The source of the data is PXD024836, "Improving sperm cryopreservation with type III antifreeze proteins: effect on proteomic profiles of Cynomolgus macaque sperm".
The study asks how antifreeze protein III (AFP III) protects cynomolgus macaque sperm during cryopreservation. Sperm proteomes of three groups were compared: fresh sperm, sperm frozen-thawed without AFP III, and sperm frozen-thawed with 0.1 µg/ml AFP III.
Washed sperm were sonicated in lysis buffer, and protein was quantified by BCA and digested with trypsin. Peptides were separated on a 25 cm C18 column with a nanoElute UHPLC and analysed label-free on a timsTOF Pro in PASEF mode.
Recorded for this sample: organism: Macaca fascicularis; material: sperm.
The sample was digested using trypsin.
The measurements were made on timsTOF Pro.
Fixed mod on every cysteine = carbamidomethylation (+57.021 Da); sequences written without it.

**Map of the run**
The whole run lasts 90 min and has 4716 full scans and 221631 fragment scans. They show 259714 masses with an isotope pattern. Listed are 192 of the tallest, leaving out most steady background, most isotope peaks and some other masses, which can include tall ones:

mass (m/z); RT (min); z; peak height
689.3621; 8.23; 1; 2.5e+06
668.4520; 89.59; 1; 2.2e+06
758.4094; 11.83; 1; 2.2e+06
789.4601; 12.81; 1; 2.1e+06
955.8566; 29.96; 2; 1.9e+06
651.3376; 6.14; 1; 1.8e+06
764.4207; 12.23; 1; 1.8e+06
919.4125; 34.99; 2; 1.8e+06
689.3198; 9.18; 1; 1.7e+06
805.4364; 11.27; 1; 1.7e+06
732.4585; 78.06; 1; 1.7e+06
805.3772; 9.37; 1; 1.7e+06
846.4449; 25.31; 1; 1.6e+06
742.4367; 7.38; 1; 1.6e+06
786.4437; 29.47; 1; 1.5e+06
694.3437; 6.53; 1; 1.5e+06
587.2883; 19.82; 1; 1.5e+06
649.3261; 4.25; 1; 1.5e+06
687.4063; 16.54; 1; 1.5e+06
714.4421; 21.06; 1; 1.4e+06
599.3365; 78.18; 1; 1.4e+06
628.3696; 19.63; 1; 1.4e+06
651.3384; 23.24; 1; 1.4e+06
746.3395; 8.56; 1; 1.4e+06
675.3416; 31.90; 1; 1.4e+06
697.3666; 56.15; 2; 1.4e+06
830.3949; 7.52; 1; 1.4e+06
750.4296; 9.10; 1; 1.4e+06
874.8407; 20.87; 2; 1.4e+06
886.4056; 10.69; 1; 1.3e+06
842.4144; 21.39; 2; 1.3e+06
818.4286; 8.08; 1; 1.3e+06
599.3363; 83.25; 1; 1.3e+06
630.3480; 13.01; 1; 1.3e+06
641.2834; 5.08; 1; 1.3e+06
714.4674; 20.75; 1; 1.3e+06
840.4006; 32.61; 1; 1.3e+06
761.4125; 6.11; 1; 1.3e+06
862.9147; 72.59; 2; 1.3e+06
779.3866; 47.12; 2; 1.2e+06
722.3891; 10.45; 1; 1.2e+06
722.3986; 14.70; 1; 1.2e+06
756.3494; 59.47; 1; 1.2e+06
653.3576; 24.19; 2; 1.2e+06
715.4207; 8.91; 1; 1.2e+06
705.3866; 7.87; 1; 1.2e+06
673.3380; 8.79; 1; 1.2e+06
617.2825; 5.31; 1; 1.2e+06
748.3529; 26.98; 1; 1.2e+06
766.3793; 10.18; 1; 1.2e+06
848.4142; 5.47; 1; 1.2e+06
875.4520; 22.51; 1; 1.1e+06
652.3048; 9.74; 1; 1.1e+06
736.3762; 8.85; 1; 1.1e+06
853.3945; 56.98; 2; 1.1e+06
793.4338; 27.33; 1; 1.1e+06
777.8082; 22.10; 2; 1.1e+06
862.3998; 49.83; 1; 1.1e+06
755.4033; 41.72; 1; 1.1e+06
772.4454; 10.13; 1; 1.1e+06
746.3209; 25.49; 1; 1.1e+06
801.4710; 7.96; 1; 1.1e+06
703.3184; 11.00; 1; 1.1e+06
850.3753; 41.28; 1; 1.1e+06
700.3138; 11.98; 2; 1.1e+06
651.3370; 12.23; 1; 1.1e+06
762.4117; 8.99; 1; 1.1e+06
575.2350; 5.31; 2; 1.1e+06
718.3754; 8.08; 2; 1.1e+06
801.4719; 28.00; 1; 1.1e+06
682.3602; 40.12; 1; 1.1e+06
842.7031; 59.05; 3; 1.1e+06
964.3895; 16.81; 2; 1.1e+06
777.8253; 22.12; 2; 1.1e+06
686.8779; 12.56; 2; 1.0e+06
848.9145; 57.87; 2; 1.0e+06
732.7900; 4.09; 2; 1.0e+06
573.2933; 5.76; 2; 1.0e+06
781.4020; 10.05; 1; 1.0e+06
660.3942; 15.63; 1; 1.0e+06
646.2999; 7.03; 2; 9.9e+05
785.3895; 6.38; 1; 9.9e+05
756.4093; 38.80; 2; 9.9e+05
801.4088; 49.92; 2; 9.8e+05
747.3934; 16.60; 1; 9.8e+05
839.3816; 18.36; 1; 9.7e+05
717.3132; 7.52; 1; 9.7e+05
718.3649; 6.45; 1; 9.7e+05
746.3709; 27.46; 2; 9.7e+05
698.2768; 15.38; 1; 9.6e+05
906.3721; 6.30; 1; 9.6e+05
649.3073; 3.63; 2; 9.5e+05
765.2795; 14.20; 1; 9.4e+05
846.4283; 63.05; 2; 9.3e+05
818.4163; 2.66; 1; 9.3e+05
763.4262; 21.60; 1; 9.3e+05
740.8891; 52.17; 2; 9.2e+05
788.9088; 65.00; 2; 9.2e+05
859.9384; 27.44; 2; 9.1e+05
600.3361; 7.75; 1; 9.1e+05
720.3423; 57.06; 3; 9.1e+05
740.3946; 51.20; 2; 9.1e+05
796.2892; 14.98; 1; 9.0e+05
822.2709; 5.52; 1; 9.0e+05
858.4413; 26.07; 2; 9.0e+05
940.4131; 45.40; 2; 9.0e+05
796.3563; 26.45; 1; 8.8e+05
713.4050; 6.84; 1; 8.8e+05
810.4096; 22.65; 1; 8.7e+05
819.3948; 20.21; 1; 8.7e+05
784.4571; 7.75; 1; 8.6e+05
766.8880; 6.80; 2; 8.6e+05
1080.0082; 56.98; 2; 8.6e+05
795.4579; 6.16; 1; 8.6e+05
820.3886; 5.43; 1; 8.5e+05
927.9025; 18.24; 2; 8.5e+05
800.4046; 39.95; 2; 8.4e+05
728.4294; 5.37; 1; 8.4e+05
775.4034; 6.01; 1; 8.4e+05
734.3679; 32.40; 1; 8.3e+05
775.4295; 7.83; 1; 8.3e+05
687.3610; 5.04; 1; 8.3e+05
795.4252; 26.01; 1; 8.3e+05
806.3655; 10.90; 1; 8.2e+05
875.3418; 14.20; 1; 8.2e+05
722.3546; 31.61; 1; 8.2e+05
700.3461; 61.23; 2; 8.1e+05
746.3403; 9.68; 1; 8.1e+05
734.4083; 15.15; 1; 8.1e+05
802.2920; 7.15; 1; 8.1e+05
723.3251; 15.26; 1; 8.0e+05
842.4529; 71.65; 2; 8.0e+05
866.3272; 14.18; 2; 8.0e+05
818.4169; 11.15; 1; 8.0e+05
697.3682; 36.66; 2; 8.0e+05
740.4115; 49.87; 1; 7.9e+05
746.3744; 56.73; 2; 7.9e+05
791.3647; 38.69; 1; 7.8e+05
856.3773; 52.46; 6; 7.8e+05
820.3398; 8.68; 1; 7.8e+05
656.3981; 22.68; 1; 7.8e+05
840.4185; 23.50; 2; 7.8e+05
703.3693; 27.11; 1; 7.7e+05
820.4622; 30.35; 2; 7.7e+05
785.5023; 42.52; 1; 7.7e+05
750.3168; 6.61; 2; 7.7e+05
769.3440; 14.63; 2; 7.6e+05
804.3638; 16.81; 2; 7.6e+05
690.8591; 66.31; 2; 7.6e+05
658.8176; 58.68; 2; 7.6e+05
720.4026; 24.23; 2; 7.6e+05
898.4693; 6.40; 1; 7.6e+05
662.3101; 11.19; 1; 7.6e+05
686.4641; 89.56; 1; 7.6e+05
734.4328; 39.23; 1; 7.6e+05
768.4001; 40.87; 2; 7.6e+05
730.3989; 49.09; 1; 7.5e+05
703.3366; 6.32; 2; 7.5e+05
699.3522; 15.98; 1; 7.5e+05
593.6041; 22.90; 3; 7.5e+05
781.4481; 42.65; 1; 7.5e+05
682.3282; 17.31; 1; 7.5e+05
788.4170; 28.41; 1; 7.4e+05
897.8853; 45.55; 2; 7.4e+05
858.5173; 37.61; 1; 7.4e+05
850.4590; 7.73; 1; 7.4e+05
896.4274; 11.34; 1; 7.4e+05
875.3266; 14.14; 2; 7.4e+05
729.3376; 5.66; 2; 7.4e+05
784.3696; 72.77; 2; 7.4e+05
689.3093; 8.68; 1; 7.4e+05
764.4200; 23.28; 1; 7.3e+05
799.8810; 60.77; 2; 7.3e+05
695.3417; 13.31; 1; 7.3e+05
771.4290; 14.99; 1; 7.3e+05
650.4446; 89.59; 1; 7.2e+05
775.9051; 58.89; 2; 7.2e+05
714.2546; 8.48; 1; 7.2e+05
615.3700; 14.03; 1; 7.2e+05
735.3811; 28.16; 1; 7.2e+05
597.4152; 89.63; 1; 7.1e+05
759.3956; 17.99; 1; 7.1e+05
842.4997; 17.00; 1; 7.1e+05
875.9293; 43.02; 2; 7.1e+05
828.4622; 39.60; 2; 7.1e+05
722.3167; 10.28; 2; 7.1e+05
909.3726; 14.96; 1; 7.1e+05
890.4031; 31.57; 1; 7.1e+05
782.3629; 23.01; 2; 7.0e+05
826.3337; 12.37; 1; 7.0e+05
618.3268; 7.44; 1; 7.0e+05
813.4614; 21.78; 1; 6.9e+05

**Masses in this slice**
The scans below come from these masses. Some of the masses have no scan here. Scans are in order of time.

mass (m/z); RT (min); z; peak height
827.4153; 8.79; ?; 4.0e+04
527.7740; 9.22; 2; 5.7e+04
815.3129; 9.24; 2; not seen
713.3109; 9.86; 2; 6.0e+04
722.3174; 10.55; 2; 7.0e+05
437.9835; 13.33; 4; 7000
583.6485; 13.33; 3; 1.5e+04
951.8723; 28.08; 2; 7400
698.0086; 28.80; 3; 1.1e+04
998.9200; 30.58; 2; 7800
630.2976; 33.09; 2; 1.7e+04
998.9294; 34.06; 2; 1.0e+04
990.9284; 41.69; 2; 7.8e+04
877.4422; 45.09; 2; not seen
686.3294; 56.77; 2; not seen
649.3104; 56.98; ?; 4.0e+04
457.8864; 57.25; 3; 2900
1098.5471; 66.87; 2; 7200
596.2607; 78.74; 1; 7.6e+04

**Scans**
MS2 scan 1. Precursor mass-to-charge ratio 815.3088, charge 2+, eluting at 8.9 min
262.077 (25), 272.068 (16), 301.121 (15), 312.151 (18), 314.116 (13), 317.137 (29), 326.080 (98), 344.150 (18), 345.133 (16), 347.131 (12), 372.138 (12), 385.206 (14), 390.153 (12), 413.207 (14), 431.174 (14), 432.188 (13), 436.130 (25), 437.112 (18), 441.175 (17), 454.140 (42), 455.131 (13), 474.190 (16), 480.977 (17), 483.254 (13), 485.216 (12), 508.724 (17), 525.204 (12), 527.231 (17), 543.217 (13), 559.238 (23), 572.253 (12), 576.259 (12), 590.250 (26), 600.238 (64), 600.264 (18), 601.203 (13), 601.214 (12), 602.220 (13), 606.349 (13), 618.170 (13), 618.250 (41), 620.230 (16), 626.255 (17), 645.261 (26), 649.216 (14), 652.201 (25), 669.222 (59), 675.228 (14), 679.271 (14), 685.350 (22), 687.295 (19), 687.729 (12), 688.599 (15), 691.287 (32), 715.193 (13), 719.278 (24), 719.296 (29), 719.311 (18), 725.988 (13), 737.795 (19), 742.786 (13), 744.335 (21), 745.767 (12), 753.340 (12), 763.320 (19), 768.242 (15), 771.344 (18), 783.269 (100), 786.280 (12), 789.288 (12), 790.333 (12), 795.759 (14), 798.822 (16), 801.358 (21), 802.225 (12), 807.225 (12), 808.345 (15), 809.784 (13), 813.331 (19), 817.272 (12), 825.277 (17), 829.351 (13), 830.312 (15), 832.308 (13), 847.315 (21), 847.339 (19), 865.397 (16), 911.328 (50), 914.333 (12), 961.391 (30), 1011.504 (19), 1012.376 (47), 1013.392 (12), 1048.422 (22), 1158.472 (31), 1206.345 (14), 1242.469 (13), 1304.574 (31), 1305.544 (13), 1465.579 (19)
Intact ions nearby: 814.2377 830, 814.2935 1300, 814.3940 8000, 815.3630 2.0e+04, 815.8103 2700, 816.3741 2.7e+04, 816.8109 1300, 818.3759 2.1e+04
What each peak is:
y2: 326.080
y3: 454.140
y5: 669.222
y6: 783.269
y7: 911.328
y8: 1012.376
b4: 345.133
b6: 618.250
b7: 719.296
b8: 847.339
b9: 961.391
b10: 1048.422
y3-18: 436.130
y3-17: 437.112
y5-17: 652.201
b6-18: 600.238
b8-18: 829.351
b8-17: 830.312
b11-18: 1158.472
internal GTCI: 432.188
Proposed sequence: GEGTCITQNSQQCM(+15.99)
Confidence: high

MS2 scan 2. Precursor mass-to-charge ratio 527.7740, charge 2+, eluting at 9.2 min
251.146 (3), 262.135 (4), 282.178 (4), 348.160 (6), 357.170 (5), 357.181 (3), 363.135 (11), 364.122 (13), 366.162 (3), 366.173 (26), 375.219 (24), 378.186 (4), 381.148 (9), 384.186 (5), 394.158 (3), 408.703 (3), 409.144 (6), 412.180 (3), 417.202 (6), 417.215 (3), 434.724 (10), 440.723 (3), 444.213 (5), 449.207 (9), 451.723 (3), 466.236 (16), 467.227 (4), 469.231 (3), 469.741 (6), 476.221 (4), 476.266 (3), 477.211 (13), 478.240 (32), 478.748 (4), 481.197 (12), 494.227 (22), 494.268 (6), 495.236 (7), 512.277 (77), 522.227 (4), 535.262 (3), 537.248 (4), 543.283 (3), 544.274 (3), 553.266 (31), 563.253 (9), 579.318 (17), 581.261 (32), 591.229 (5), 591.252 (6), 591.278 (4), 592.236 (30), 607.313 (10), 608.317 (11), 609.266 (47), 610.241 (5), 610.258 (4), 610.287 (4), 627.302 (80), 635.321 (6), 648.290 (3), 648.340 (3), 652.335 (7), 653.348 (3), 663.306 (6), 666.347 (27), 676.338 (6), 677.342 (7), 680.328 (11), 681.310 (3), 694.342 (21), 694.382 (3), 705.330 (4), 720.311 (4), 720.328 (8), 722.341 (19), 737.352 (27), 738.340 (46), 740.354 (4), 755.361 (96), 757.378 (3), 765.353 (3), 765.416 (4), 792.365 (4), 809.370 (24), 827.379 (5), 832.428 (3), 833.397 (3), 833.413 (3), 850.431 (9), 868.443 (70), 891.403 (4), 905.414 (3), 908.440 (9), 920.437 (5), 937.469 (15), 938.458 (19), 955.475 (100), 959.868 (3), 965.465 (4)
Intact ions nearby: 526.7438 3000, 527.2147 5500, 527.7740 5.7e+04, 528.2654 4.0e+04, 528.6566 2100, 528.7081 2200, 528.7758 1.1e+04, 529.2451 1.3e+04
What each peak is:
y2: 262.135
y3: 375.219
y4: 512.277
y5: 627.302
y6: 755.361
y6^2: 378.186
y7: 868.443
y7^2: 434.724
y8: 955.475
y8^2: 478.240
b6: 680.328
b8: 908.440
y4-18: 494.268
y6-18: 737.352
y6-17: 738.340
y7-18: 850.431
y8-18: 937.469
y8-18^2: 469.231
b3-18: 282.178
b6-17: 663.306
b8-17: 891.403
a6: 652.335
internal HL: 251.146
internal LQD: 357.170
internal DHL: 366.173
internal QDH: 381.148
internal DHLD: 481.197
internal LQDH: 494.227
Proposed sequence: VSLQDHLDK
Confidence: high

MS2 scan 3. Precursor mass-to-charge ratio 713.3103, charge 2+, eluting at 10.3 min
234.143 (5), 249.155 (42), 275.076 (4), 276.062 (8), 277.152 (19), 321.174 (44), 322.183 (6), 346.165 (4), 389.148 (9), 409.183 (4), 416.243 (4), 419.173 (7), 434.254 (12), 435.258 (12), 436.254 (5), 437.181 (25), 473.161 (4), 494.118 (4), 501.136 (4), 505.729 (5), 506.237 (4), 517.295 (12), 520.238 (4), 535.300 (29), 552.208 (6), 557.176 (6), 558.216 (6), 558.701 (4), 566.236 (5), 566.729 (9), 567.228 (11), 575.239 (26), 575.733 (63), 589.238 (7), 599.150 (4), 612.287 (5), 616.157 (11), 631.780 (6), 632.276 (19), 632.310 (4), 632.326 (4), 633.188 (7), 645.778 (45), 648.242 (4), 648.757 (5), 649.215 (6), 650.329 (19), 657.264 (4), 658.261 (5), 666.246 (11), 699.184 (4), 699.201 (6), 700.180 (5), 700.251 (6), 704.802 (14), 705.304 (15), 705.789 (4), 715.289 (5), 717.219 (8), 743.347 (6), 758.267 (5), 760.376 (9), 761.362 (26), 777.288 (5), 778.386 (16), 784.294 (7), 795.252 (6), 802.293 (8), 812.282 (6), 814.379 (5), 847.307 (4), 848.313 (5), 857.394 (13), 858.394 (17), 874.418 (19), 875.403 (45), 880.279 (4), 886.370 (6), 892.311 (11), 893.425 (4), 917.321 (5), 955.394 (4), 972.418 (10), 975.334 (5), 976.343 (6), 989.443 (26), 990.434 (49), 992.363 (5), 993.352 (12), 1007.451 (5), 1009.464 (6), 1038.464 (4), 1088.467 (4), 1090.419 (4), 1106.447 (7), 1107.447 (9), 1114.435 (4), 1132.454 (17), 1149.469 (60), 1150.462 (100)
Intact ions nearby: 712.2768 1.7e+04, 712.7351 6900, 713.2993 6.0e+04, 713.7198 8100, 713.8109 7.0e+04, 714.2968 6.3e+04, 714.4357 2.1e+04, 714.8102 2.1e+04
What each peak is:
y2: 234.143
y3: 321.174
y4: 434.254
y5: 535.300
y7: 760.376
y8: 874.418
y9: 989.443
y10: 1149.469
y10^2: 575.239
y11^2: 631.780
b2: 277.152
b3: 437.181
b4: 552.208
b5: 666.246
b8: 992.363
y4-18: 416.243
y5-18: 517.295
y7-17: 743.347
y8-17: 857.394
y9-17: 972.418
y10-17: 1132.454
y10-18^2: 566.236
y10-17^2: 566.729
b3-18: 419.173
b5-18: 648.242
b5-17: 649.215
b8-17: 975.334
a2: 249.155
a3: 409.183
precursor-17^2: 704.802
internal ICD: 389.148
y10-17^2+i: 567.228
precursor-17^2+i: 705.304
Proposed sequence: YICDNQD(-18.01)TISSK
Confidence: very low
Alternatives: YICDNQDT(-18.01)ISSK - very low

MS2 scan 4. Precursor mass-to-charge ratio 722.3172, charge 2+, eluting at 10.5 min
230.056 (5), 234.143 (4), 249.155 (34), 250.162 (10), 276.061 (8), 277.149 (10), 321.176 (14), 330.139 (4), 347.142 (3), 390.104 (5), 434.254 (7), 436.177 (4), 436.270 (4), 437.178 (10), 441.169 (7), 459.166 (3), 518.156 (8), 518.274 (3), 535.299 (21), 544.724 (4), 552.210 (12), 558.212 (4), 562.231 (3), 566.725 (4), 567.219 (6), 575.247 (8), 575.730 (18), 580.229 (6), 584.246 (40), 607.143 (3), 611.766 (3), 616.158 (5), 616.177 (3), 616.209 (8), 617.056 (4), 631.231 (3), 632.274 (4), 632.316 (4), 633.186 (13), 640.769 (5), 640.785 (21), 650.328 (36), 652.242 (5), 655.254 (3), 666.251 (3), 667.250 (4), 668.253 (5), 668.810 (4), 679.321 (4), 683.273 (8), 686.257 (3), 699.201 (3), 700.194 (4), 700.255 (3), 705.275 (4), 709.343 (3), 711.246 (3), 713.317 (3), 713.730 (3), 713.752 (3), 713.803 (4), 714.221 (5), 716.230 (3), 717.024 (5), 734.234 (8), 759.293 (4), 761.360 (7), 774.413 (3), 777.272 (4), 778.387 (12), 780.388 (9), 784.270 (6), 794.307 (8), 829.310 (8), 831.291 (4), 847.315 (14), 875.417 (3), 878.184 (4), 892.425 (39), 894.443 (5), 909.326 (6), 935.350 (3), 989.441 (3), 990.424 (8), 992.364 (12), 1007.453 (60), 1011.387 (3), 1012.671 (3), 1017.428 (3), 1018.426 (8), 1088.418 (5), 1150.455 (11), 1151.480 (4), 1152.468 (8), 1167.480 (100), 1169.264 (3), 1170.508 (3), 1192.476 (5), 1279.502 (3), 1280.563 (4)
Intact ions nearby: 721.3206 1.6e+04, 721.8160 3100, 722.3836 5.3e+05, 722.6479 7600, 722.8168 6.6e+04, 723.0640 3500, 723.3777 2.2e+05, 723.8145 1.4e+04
What each peak is:
y2: 234.143
y3: 321.176
y4: 434.254
y5: 535.299
y6: 650.328
y7: 778.387
y8: 892.425
y9: 1007.453
y10: 1167.480
y10^2: 584.246
y11: 1280.563
y11^2: 640.785
b2: 277.149
b3: 437.178
b4: 552.210
b5: 666.251
b6: 794.307
b7: 909.326
y5-17: 518.274
y6-18: 632.316
y7-17: 761.360
y8-17: 875.417
y9-18: 989.441
y9-17: 990.424
y10-17: 1150.455
y10-18^2: 575.247
y10-17^2: 575.730
y11-17^2: 632.274
b6-17: 777.272
b8-18: 992.364
b10-18: 1192.476
b11-18: 1279.502
a2: 249.155
precursor-18^2: 713.317
precursor-17^2: 713.803
internal CD: 276.061
internal CDN: 390.104
Proposed sequence: YICDNQDTISSK
Confidence: high

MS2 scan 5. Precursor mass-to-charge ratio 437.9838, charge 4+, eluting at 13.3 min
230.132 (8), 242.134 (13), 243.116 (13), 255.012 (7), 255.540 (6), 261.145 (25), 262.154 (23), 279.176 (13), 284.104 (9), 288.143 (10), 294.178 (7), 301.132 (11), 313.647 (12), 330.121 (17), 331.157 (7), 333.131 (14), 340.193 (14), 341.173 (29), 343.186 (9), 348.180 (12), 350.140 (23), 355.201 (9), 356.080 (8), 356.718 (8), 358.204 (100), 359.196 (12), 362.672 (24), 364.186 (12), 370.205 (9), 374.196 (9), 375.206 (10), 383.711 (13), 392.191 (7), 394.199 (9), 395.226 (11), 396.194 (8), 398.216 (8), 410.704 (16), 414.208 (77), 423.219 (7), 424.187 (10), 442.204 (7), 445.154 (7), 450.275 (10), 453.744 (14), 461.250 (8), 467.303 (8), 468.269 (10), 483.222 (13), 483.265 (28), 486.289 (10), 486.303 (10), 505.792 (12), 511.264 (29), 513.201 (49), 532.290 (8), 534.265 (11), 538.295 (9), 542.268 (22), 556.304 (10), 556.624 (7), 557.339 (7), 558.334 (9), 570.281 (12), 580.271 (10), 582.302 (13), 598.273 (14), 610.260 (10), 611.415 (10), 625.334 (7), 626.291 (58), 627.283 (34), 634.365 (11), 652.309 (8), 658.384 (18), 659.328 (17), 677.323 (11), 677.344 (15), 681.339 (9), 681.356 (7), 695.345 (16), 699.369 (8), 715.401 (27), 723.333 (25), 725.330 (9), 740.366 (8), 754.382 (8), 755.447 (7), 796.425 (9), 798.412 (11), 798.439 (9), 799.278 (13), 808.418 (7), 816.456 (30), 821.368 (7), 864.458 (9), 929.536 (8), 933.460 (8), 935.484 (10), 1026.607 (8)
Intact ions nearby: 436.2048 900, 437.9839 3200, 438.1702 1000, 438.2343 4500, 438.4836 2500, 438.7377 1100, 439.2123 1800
What each peak is:
y3: 358.204
y4: 486.303
y5: 557.339
y5^2: 279.176
y6: 658.384
y7: 715.401
y8: 816.456
y9: 929.536
y10: 1026.607
b4: 511.264
b6: 723.333
b7^2: 410.704
y8-18: 798.439
a6: 695.345
Proposed sequence: PLYHPDPLTGTAKPNK
Confidence: high

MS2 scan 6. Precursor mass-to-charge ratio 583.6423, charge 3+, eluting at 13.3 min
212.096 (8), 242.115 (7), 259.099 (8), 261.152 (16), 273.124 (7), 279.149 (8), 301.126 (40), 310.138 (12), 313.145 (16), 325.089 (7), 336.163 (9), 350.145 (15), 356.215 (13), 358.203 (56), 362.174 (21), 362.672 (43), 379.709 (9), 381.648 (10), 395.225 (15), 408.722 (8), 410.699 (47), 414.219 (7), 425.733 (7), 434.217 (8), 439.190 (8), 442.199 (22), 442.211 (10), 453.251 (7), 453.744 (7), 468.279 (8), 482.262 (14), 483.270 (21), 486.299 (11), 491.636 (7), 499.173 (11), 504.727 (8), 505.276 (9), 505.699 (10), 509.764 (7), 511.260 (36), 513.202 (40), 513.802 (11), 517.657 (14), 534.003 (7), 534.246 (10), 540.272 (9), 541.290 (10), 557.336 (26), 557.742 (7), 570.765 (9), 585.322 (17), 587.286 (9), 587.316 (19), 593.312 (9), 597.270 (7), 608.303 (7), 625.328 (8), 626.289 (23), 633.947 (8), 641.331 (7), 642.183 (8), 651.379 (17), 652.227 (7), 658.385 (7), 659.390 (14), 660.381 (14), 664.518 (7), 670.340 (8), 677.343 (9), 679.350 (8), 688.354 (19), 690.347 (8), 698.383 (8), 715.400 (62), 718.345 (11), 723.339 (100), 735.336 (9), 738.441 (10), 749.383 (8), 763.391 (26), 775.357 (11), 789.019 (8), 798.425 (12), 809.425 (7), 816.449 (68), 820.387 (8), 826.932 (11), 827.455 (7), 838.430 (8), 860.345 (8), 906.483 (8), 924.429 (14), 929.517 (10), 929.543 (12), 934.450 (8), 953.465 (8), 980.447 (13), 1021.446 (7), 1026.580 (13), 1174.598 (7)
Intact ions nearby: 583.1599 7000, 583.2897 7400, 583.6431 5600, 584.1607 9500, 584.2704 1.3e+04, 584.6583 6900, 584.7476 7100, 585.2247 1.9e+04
The same neutral mass as scan 5, in a different charge state and at about the same time. The peaks in common include that scan's b7^2, y3, y4, y5, y6, y7, y8 and y9.
What each peak is:
y2: 261.152
y3: 358.203
y4: 486.299
y5: 557.336
y6: 658.385
y7: 715.400
y8: 816.449
y8^2: 408.722
y9: 929.543
y10: 1026.580
y10^2: 513.802
y13^2: 688.354
b4: 511.260
b5: 608.303
b6: 723.339
b6^2: 362.174
b7: 820.387
b7^2: 410.699
y7-17: 698.383
y8-18: 798.425
y10-17^2: 505.276
y13-18^2: 679.350
b11-18: 1174.598
a4: 483.270
internal PDP: 310.138
internal HPD: 350.145
internal YHPD: 513.202
internal PLTGTA: 541.290
Proposed sequence: PLYHPDPLTGTAKPNK
Confidence: high

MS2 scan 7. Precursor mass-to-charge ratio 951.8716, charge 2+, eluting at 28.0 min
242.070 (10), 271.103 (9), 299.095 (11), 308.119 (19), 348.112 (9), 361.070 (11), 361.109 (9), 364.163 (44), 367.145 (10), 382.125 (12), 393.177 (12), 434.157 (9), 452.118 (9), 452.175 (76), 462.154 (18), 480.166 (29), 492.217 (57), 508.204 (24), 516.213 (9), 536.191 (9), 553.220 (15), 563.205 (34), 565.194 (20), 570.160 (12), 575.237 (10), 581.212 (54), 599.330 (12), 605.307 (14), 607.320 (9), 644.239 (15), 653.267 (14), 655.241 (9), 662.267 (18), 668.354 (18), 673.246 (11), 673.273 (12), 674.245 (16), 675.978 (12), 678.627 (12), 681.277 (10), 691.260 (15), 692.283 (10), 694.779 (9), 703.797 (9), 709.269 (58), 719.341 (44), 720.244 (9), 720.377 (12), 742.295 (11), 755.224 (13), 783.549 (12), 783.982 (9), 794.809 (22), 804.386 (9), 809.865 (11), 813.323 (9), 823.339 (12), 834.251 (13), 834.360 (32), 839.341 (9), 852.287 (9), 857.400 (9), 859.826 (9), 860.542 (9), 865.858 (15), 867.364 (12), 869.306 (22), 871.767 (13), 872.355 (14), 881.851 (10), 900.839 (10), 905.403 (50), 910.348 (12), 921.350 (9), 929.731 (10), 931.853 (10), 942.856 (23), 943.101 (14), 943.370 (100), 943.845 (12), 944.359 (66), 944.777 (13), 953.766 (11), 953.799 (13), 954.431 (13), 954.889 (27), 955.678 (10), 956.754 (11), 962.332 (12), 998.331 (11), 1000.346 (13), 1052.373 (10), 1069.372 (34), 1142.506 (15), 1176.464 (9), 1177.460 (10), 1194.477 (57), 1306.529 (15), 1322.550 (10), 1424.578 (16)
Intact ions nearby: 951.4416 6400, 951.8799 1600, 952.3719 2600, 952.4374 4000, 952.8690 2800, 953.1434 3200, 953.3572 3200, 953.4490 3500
What each peak is:
y3: 364.163
y4: 492.217
y5: 605.307
y6: 719.341
y7: 834.360
y8: 905.403
y10: 1194.477
y11: 1322.550
y15^2: 865.858
b5: 480.166
b6: 581.212
b7: 709.269
b8: 869.306
b9: 998.331
b10: 1069.372
y10-18: 1176.464
y10-17: 1177.460
y11-17^2: 653.267
y14-18^2: 813.323
b3-18: 242.070
b4-18: 299.095
b5-18: 462.154
b6-18: 563.205
b7-18: 691.260
b8-17: 852.287
a5: 452.175
a6: 553.220
a7: 681.277
precursor-18^2: 942.856
precursor-17^2: 943.370
internal SGY: 308.119
internal NLQC: 516.213
Proposed sequence: GDSGYTQCEADNLQCGK
Confidence: high

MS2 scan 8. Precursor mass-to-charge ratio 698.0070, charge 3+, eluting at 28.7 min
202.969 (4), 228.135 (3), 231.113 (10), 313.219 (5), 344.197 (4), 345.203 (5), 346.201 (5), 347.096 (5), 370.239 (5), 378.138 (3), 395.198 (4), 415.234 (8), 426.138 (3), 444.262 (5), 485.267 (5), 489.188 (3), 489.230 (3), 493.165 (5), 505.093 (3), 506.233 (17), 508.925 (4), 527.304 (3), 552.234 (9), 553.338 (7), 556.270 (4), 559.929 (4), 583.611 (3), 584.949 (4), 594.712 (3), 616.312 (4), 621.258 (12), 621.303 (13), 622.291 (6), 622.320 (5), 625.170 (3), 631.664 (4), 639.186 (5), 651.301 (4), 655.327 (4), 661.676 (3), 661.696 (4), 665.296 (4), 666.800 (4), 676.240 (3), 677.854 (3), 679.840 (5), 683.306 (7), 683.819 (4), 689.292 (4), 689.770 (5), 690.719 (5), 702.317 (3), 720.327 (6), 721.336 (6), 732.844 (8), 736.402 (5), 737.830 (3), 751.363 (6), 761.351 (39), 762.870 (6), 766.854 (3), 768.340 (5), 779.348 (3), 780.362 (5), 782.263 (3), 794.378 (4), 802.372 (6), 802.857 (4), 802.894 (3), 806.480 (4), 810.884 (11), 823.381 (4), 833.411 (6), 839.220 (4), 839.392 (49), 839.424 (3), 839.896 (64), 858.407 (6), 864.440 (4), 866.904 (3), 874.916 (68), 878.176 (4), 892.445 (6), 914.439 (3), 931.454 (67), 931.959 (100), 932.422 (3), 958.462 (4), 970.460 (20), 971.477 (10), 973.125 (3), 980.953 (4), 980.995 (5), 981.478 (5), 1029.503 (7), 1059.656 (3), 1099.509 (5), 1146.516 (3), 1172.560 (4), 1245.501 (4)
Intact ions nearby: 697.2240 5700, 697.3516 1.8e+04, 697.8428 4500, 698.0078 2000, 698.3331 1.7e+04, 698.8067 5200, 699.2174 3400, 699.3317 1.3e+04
What each peak is:
y3: 346.201
y4: 506.233
y5: 621.258
y6: 720.327
y7: 833.411
y8: 970.460
y9: 1099.509
y11^2: 683.306
y12^2: 732.844
y13^2: 761.351
y14^2: 810.884
y15^2: 839.392
y16^2: 874.916
y16^3: 583.611
y17^2: 931.454
y18^2: 980.995
b2: 231.113
b3: 344.197
b4: 415.234
y6-18: 702.317
y14-17^2: 802.372
b12-18^2: 621.303
internal DCA: 347.096
y15^2+i: 839.896
y17^2+i: 931.959
Proposed sequence: MVLAGVGVEHEHLVDCAQK
Confidence: high

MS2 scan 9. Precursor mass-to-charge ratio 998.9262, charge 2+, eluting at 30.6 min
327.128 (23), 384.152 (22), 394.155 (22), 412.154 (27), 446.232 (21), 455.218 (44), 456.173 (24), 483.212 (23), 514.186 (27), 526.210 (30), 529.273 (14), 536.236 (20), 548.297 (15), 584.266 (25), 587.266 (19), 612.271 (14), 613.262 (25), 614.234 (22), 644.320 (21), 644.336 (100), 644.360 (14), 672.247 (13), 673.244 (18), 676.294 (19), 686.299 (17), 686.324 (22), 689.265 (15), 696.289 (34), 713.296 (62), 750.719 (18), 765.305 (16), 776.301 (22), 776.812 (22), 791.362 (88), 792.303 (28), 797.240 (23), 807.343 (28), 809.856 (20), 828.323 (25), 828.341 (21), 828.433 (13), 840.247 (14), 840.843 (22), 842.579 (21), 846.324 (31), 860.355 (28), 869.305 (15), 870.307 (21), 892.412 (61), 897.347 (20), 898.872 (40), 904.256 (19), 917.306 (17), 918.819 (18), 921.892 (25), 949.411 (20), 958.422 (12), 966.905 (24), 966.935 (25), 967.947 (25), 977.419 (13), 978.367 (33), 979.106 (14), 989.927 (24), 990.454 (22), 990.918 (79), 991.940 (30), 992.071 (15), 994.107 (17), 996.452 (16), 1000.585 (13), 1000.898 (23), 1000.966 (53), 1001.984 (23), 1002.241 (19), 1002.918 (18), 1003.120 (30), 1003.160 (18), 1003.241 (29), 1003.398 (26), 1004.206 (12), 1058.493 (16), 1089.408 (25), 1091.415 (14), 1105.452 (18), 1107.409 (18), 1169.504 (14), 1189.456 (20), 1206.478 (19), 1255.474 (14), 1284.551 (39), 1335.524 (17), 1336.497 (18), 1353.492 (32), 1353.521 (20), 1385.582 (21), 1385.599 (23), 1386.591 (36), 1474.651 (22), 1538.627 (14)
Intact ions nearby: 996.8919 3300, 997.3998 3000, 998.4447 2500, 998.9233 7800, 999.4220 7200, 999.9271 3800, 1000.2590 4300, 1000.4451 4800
What each peak is:
y4: 446.232
y6: 644.336
y7: 791.362
y8: 892.412
y10: 1169.504
y11: 1284.551
y12: 1385.599
y16^2: 949.411
b4: 483.212
b5: 612.271
b6: 713.296
b7: 828.341
b9: 1105.452
b10: 1206.478
b11: 1353.521
y5-18: 529.273
b10-17: 1189.456
b11-18: 1335.524
b11-17: 1336.497
a5: 584.266
precursor-64^2: 966.935
precursor-18^2: 989.927
y12+i: 1386.591
Proposed sequence: VGYYETDNYTM(+15.99)PTPAMK
Confidence: fairly high

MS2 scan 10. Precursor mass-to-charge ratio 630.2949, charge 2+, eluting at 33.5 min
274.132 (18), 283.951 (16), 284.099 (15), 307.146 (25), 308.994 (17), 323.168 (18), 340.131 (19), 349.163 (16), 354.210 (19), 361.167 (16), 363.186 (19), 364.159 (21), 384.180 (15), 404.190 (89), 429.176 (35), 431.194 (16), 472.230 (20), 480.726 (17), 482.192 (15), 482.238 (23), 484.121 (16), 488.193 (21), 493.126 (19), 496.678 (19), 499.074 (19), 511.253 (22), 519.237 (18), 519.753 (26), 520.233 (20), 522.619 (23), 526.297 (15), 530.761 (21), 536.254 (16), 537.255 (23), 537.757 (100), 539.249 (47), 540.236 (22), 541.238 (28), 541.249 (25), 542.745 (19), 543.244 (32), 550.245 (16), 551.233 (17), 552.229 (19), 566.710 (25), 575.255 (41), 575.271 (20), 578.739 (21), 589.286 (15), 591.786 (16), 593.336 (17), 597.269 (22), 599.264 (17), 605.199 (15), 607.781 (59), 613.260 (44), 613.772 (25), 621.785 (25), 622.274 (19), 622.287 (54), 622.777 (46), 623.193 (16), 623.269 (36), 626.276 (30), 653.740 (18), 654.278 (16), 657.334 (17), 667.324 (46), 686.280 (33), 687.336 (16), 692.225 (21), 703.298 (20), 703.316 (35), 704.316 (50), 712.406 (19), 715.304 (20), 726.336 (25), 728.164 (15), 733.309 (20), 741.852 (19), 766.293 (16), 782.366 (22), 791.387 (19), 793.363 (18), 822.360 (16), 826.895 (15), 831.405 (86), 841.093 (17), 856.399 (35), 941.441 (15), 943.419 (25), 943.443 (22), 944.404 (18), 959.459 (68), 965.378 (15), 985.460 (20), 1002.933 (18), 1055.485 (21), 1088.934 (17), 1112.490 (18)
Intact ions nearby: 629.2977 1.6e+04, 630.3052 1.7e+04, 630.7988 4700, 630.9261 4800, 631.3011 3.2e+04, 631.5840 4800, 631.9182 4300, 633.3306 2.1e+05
What each peak is:
y2: 307.146
y3: 404.190
y5: 575.255
y6: 703.316
y7: 831.405
y8: 959.459
y9^2: 537.255
b3: 429.176
b7: 856.399
y6-17: 686.280
b2-17: 284.099
b5-18: 667.324
precursor-17^2: 621.785
Proposed sequence: WNQKQGNPCK
Confidence: high

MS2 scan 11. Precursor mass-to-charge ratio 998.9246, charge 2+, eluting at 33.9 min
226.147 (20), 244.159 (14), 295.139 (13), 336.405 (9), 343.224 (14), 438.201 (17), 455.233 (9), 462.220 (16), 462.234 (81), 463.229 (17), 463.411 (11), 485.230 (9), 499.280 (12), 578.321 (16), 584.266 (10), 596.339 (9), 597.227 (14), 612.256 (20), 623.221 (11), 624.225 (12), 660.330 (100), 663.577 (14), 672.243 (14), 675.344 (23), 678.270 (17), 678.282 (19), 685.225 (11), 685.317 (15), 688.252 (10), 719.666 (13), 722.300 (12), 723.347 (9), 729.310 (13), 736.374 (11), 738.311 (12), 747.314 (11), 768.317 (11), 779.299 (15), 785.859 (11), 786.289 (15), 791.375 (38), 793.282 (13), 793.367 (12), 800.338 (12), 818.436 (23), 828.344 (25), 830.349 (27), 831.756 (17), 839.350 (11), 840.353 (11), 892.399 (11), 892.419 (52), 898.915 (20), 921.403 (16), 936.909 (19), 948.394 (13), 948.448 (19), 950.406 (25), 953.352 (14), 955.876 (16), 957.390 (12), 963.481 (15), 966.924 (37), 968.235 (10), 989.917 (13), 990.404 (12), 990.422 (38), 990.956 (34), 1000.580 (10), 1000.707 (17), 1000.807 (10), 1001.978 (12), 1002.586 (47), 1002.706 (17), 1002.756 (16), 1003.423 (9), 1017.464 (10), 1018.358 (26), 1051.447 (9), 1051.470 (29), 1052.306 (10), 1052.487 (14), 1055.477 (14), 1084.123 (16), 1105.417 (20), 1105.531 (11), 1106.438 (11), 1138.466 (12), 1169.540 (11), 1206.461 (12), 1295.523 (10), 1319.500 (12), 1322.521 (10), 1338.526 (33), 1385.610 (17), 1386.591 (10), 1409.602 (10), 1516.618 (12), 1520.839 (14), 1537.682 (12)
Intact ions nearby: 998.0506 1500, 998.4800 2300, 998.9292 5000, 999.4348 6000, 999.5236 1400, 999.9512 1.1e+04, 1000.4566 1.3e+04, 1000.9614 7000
Same precursor as scan 9, but 3 min later. A modification may sit on another residue here, which would move the fragments between the two sites. The peaks in common include scan 9's b5, b7, b10, y7, y8 and y12.
What each peak is:
y4: 462.234
y6: 660.330
y7: 791.375
y8: 892.419
y9: 1055.477
y10: 1169.540
y12: 1385.610
y14^2: 839.350
b5: 612.256
b7: 828.344
b9: 1105.417
b10: 1206.461
y5-64: 499.280
y6-64: 596.339
y8-17^2: 438.201
y10-64: 1105.531
y14-18^2: 830.349
b11-18: 1319.500
a5: 584.266
a7: 800.338
precursor-64^2: 966.924
precursor-18^2: 989.917
precursor-17^2: 990.422
Proposed sequence: VGYYETDNYTMPTPAM(+15.99)K
Confidence: high

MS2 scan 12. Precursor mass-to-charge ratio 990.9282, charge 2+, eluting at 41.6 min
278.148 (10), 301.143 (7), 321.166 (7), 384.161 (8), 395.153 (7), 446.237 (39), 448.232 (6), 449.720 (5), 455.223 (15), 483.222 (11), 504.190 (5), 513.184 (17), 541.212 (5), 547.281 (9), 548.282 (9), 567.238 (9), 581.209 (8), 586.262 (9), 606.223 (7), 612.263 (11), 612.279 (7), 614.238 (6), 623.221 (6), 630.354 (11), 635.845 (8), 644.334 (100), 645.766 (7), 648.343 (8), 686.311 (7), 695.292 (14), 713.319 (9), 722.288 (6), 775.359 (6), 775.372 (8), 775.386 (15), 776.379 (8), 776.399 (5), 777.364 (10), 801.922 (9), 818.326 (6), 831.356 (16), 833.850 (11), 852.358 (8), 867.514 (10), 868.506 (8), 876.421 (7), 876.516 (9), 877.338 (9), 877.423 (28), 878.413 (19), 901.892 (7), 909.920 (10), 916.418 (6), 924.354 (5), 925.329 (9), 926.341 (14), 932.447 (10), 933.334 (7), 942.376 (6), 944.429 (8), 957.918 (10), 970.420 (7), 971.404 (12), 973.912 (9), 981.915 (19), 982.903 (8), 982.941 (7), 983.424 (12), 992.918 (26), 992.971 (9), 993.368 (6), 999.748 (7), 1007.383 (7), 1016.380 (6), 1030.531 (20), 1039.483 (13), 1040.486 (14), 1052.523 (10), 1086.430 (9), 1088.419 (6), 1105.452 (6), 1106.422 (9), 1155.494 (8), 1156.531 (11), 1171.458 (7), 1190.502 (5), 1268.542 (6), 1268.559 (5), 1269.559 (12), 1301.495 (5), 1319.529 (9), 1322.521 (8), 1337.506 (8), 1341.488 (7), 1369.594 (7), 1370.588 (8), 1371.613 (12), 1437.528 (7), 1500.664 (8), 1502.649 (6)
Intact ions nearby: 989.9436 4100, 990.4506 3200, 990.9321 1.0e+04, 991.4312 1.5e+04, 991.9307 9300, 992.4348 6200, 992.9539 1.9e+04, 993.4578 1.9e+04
Relative to scan 11, the neutral mass is about 15.99 Da lighter. The peaks in common include scan 11's b5. Shifted by that mass: that scan's y4 to 446.237, y6 to 644.334, y7 to 775.386, y8 to 876.421, y9 to 1039.483.
What each peak is:
y2: 278.148
y4: 446.237
y5: 547.281
y6: 644.334
y7: 775.386
y8: 876.421
y9: 1039.483
y11: 1268.559
y12: 1369.594
y14^2: 831.356
b4: 483.222
b5: 612.263
b6: 713.319
b8: 942.376
b9: 1105.452
b11: 1337.506
b6-18: 695.292
b8-18: 924.354
b9-17: 1088.419
b11-18: 1319.529
a4: 455.223
precursor-18^2: 981.915
y9+i: 1040.486
y12+i: 1370.588
Proposed sequence: VGYYETDNYTMPTPAMK
Confidence: high

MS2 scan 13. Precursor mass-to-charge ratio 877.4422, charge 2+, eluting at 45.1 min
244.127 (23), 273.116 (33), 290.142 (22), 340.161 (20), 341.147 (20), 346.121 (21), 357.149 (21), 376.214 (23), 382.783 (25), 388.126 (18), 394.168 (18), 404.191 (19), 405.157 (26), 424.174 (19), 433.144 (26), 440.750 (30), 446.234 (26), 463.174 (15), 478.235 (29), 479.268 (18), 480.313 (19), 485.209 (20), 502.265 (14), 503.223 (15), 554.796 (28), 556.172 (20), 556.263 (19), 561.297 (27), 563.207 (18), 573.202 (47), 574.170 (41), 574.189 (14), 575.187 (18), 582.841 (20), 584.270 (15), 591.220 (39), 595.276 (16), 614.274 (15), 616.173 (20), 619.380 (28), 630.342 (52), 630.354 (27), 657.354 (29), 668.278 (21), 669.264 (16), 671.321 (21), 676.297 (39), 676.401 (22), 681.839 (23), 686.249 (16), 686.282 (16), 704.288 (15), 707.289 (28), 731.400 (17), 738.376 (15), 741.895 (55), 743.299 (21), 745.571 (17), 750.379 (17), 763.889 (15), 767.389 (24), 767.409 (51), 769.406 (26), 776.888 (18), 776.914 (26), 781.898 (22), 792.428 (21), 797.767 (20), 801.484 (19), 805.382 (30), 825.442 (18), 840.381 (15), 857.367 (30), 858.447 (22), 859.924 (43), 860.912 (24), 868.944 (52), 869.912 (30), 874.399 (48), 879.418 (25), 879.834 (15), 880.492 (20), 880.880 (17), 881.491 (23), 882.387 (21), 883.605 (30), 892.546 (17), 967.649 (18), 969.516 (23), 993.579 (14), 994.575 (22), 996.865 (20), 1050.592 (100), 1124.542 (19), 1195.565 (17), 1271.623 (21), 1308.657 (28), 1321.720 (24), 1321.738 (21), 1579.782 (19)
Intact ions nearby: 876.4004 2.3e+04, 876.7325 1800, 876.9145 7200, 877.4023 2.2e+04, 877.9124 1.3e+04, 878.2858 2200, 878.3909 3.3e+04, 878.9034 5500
What each peak is:
y4: 446.234
y6: 630.354
y7: 767.409
y8: 880.492
y8^2: 440.750
y9: 993.579
y10: 1050.592
y13: 1321.738
y15^2: 776.914
b3: 273.116
b4: 433.144
b6: 591.220
b7: 704.288
b9: 874.399
b11: 1124.542
b12: 1195.565
b13: 1308.657
y2-17: 244.127
y7-17: 750.379
b6-18: 573.202
b6-17: 574.189
b7-18: 686.282
b8-18: 743.299
b9-17: 857.367
b14-17^2: 681.839
b15-18^2: 738.376
precursor-17^2: 868.944
Proposed sequence: SNACGTIGLIHAIANNK
Confidence: high

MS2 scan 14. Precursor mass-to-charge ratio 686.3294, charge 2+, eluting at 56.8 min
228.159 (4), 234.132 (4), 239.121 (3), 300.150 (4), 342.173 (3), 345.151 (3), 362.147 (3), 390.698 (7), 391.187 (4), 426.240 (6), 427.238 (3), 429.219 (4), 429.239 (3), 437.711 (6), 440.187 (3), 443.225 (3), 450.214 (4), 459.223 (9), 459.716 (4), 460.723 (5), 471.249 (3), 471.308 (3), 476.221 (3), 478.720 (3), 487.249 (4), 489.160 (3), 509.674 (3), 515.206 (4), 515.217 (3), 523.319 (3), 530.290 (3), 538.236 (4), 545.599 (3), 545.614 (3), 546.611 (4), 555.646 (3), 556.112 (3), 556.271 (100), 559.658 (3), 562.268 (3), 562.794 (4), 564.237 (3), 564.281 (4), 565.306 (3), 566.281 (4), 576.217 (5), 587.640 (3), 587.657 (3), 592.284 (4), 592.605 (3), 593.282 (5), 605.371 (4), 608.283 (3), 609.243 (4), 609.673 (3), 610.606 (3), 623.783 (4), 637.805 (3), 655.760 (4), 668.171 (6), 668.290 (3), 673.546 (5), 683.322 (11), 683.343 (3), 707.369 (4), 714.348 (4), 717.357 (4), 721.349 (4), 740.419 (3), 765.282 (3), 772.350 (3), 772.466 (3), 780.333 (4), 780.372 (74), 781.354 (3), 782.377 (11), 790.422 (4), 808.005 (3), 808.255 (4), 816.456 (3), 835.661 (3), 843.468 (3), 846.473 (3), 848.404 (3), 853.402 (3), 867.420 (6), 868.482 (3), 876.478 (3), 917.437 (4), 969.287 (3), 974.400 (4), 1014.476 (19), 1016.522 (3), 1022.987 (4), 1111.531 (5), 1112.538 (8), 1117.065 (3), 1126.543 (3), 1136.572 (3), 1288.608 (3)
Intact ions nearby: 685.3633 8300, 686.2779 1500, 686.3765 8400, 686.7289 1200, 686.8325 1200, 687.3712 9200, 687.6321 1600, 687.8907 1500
What each peak is:
y4: 426.240
y6: 683.322
y6^2: 342.173
y7: 780.372
y7^2: 390.698
y8: 917.437
y8^2: 459.223
y9: 1014.476
y10: 1111.531
y10^2: 556.271
y11^2: 637.805
b5: 592.284
internal PPHP: 429.219
Proposed sequence: PYPPHPPCPPGR
Confidence: high

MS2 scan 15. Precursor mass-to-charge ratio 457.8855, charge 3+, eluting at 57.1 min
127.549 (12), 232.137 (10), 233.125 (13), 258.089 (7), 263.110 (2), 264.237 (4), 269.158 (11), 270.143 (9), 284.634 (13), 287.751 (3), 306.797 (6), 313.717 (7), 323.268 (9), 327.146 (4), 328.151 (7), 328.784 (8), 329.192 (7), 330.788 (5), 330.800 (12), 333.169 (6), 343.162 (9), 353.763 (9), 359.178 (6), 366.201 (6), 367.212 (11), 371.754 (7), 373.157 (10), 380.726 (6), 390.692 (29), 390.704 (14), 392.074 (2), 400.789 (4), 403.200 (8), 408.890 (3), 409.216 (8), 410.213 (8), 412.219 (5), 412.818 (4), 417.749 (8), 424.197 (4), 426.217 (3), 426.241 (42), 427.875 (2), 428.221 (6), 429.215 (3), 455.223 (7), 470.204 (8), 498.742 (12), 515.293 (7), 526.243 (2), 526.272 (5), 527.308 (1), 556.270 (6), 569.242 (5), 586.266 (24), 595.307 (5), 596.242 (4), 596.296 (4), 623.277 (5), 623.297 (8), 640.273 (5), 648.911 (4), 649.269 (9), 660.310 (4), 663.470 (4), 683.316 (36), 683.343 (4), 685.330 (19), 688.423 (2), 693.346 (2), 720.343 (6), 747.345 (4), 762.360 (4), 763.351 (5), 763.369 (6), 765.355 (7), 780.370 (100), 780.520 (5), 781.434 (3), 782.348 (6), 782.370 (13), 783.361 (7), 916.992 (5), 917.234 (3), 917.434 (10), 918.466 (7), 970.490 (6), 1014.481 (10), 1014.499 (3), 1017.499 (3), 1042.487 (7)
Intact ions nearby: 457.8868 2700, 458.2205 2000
Same neutral mass as scan 14, in a different charge state and at about the same time. The peaks in common include that scan's y4, y6, y7, y7^2, y8 and y10^2.
What each peak is:
y2: 232.137
y3: 329.192
y4: 426.241
y5: 586.266
y6: 683.316
y7: 780.370
y7^2: 390.692
y8: 917.434
y9: 1014.499
y10^2: 556.270
b4: 455.223
y4-17: 409.216
y5-17: 569.242
y7-17: 763.351
a2: 233.125
internal PPHPP: 526.272
Proposed sequence: PYPPHPPCPPGR
Confidence: high

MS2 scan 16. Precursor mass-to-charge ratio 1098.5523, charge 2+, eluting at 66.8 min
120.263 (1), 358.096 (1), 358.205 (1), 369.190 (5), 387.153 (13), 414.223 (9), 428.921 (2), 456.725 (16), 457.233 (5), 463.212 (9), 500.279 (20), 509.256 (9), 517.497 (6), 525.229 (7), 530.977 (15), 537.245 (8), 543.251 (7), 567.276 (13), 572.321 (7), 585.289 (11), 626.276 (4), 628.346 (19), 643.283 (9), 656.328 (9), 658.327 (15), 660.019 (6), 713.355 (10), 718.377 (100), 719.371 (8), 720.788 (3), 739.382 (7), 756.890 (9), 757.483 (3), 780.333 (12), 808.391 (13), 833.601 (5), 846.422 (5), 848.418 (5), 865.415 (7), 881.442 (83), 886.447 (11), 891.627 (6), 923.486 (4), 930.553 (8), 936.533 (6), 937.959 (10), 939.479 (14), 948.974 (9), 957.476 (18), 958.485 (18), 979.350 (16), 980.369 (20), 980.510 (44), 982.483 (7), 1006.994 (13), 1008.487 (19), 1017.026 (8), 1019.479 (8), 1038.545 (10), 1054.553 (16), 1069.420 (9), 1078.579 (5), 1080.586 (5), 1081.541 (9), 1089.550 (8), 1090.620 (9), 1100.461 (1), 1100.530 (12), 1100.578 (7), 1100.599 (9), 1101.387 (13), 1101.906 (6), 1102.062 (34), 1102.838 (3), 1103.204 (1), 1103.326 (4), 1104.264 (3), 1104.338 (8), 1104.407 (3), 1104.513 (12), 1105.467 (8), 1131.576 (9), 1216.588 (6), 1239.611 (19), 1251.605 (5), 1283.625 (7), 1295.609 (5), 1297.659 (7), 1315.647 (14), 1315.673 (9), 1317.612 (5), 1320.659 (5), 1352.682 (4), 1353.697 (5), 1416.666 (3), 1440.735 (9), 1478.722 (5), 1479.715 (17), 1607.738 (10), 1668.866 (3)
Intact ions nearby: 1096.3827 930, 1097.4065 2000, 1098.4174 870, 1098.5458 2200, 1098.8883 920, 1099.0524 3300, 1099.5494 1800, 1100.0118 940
What each peak is:
y6: 718.377
y7: 881.442
y8: 980.510
y10: 1239.611
y11: 1352.682
y15: 1668.866
b6: 457.233
b8: 585.289
b9: 656.328
b12: 957.476
b14: 1216.588
b15: 1315.673
b16: 1478.722
b8-18: 567.276
b10-18: 739.382
b12-18: 939.479
b15-18: 1297.659
precursor-18^2: 1089.550
b12+i: 958.485
y11+i: 1353.697
Proposed sequence: LASGGAAGATSLCVVYPLDFAR
Confidence: fairly high

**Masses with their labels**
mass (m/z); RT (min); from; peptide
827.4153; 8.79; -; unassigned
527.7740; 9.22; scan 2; VSLQDHLDK
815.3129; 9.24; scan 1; GEGTCITQNSQQCM(+15.99)
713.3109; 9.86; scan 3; YICDNQD(-18.01)TISSK (only a guess)
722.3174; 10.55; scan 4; YICDNQDTISSK
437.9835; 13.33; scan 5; PLYHPDPLTGTAKPNK
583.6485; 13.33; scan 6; PLYHPDPLTGTAKPNK
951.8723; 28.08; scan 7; GDSGYTQCEADNLQCGK
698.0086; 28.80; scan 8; MVLAGVGVEHEHLVDCAQK
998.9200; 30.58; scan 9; VGYYETDNYTM(+15.99)PTPAMK
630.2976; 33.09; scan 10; WNQKQGNPCK
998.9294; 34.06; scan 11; VGYYETDNYTMPTPAM(+15.99)K
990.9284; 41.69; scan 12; VGYYETDNYTMPTPAMK
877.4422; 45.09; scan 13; SNACGTIGLIHAIANNK
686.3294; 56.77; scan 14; PYPPHPPCPPGR
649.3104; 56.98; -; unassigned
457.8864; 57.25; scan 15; PYPPHPPCPPGR
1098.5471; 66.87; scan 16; LASGGAAGATSLCVVYPLDFAR
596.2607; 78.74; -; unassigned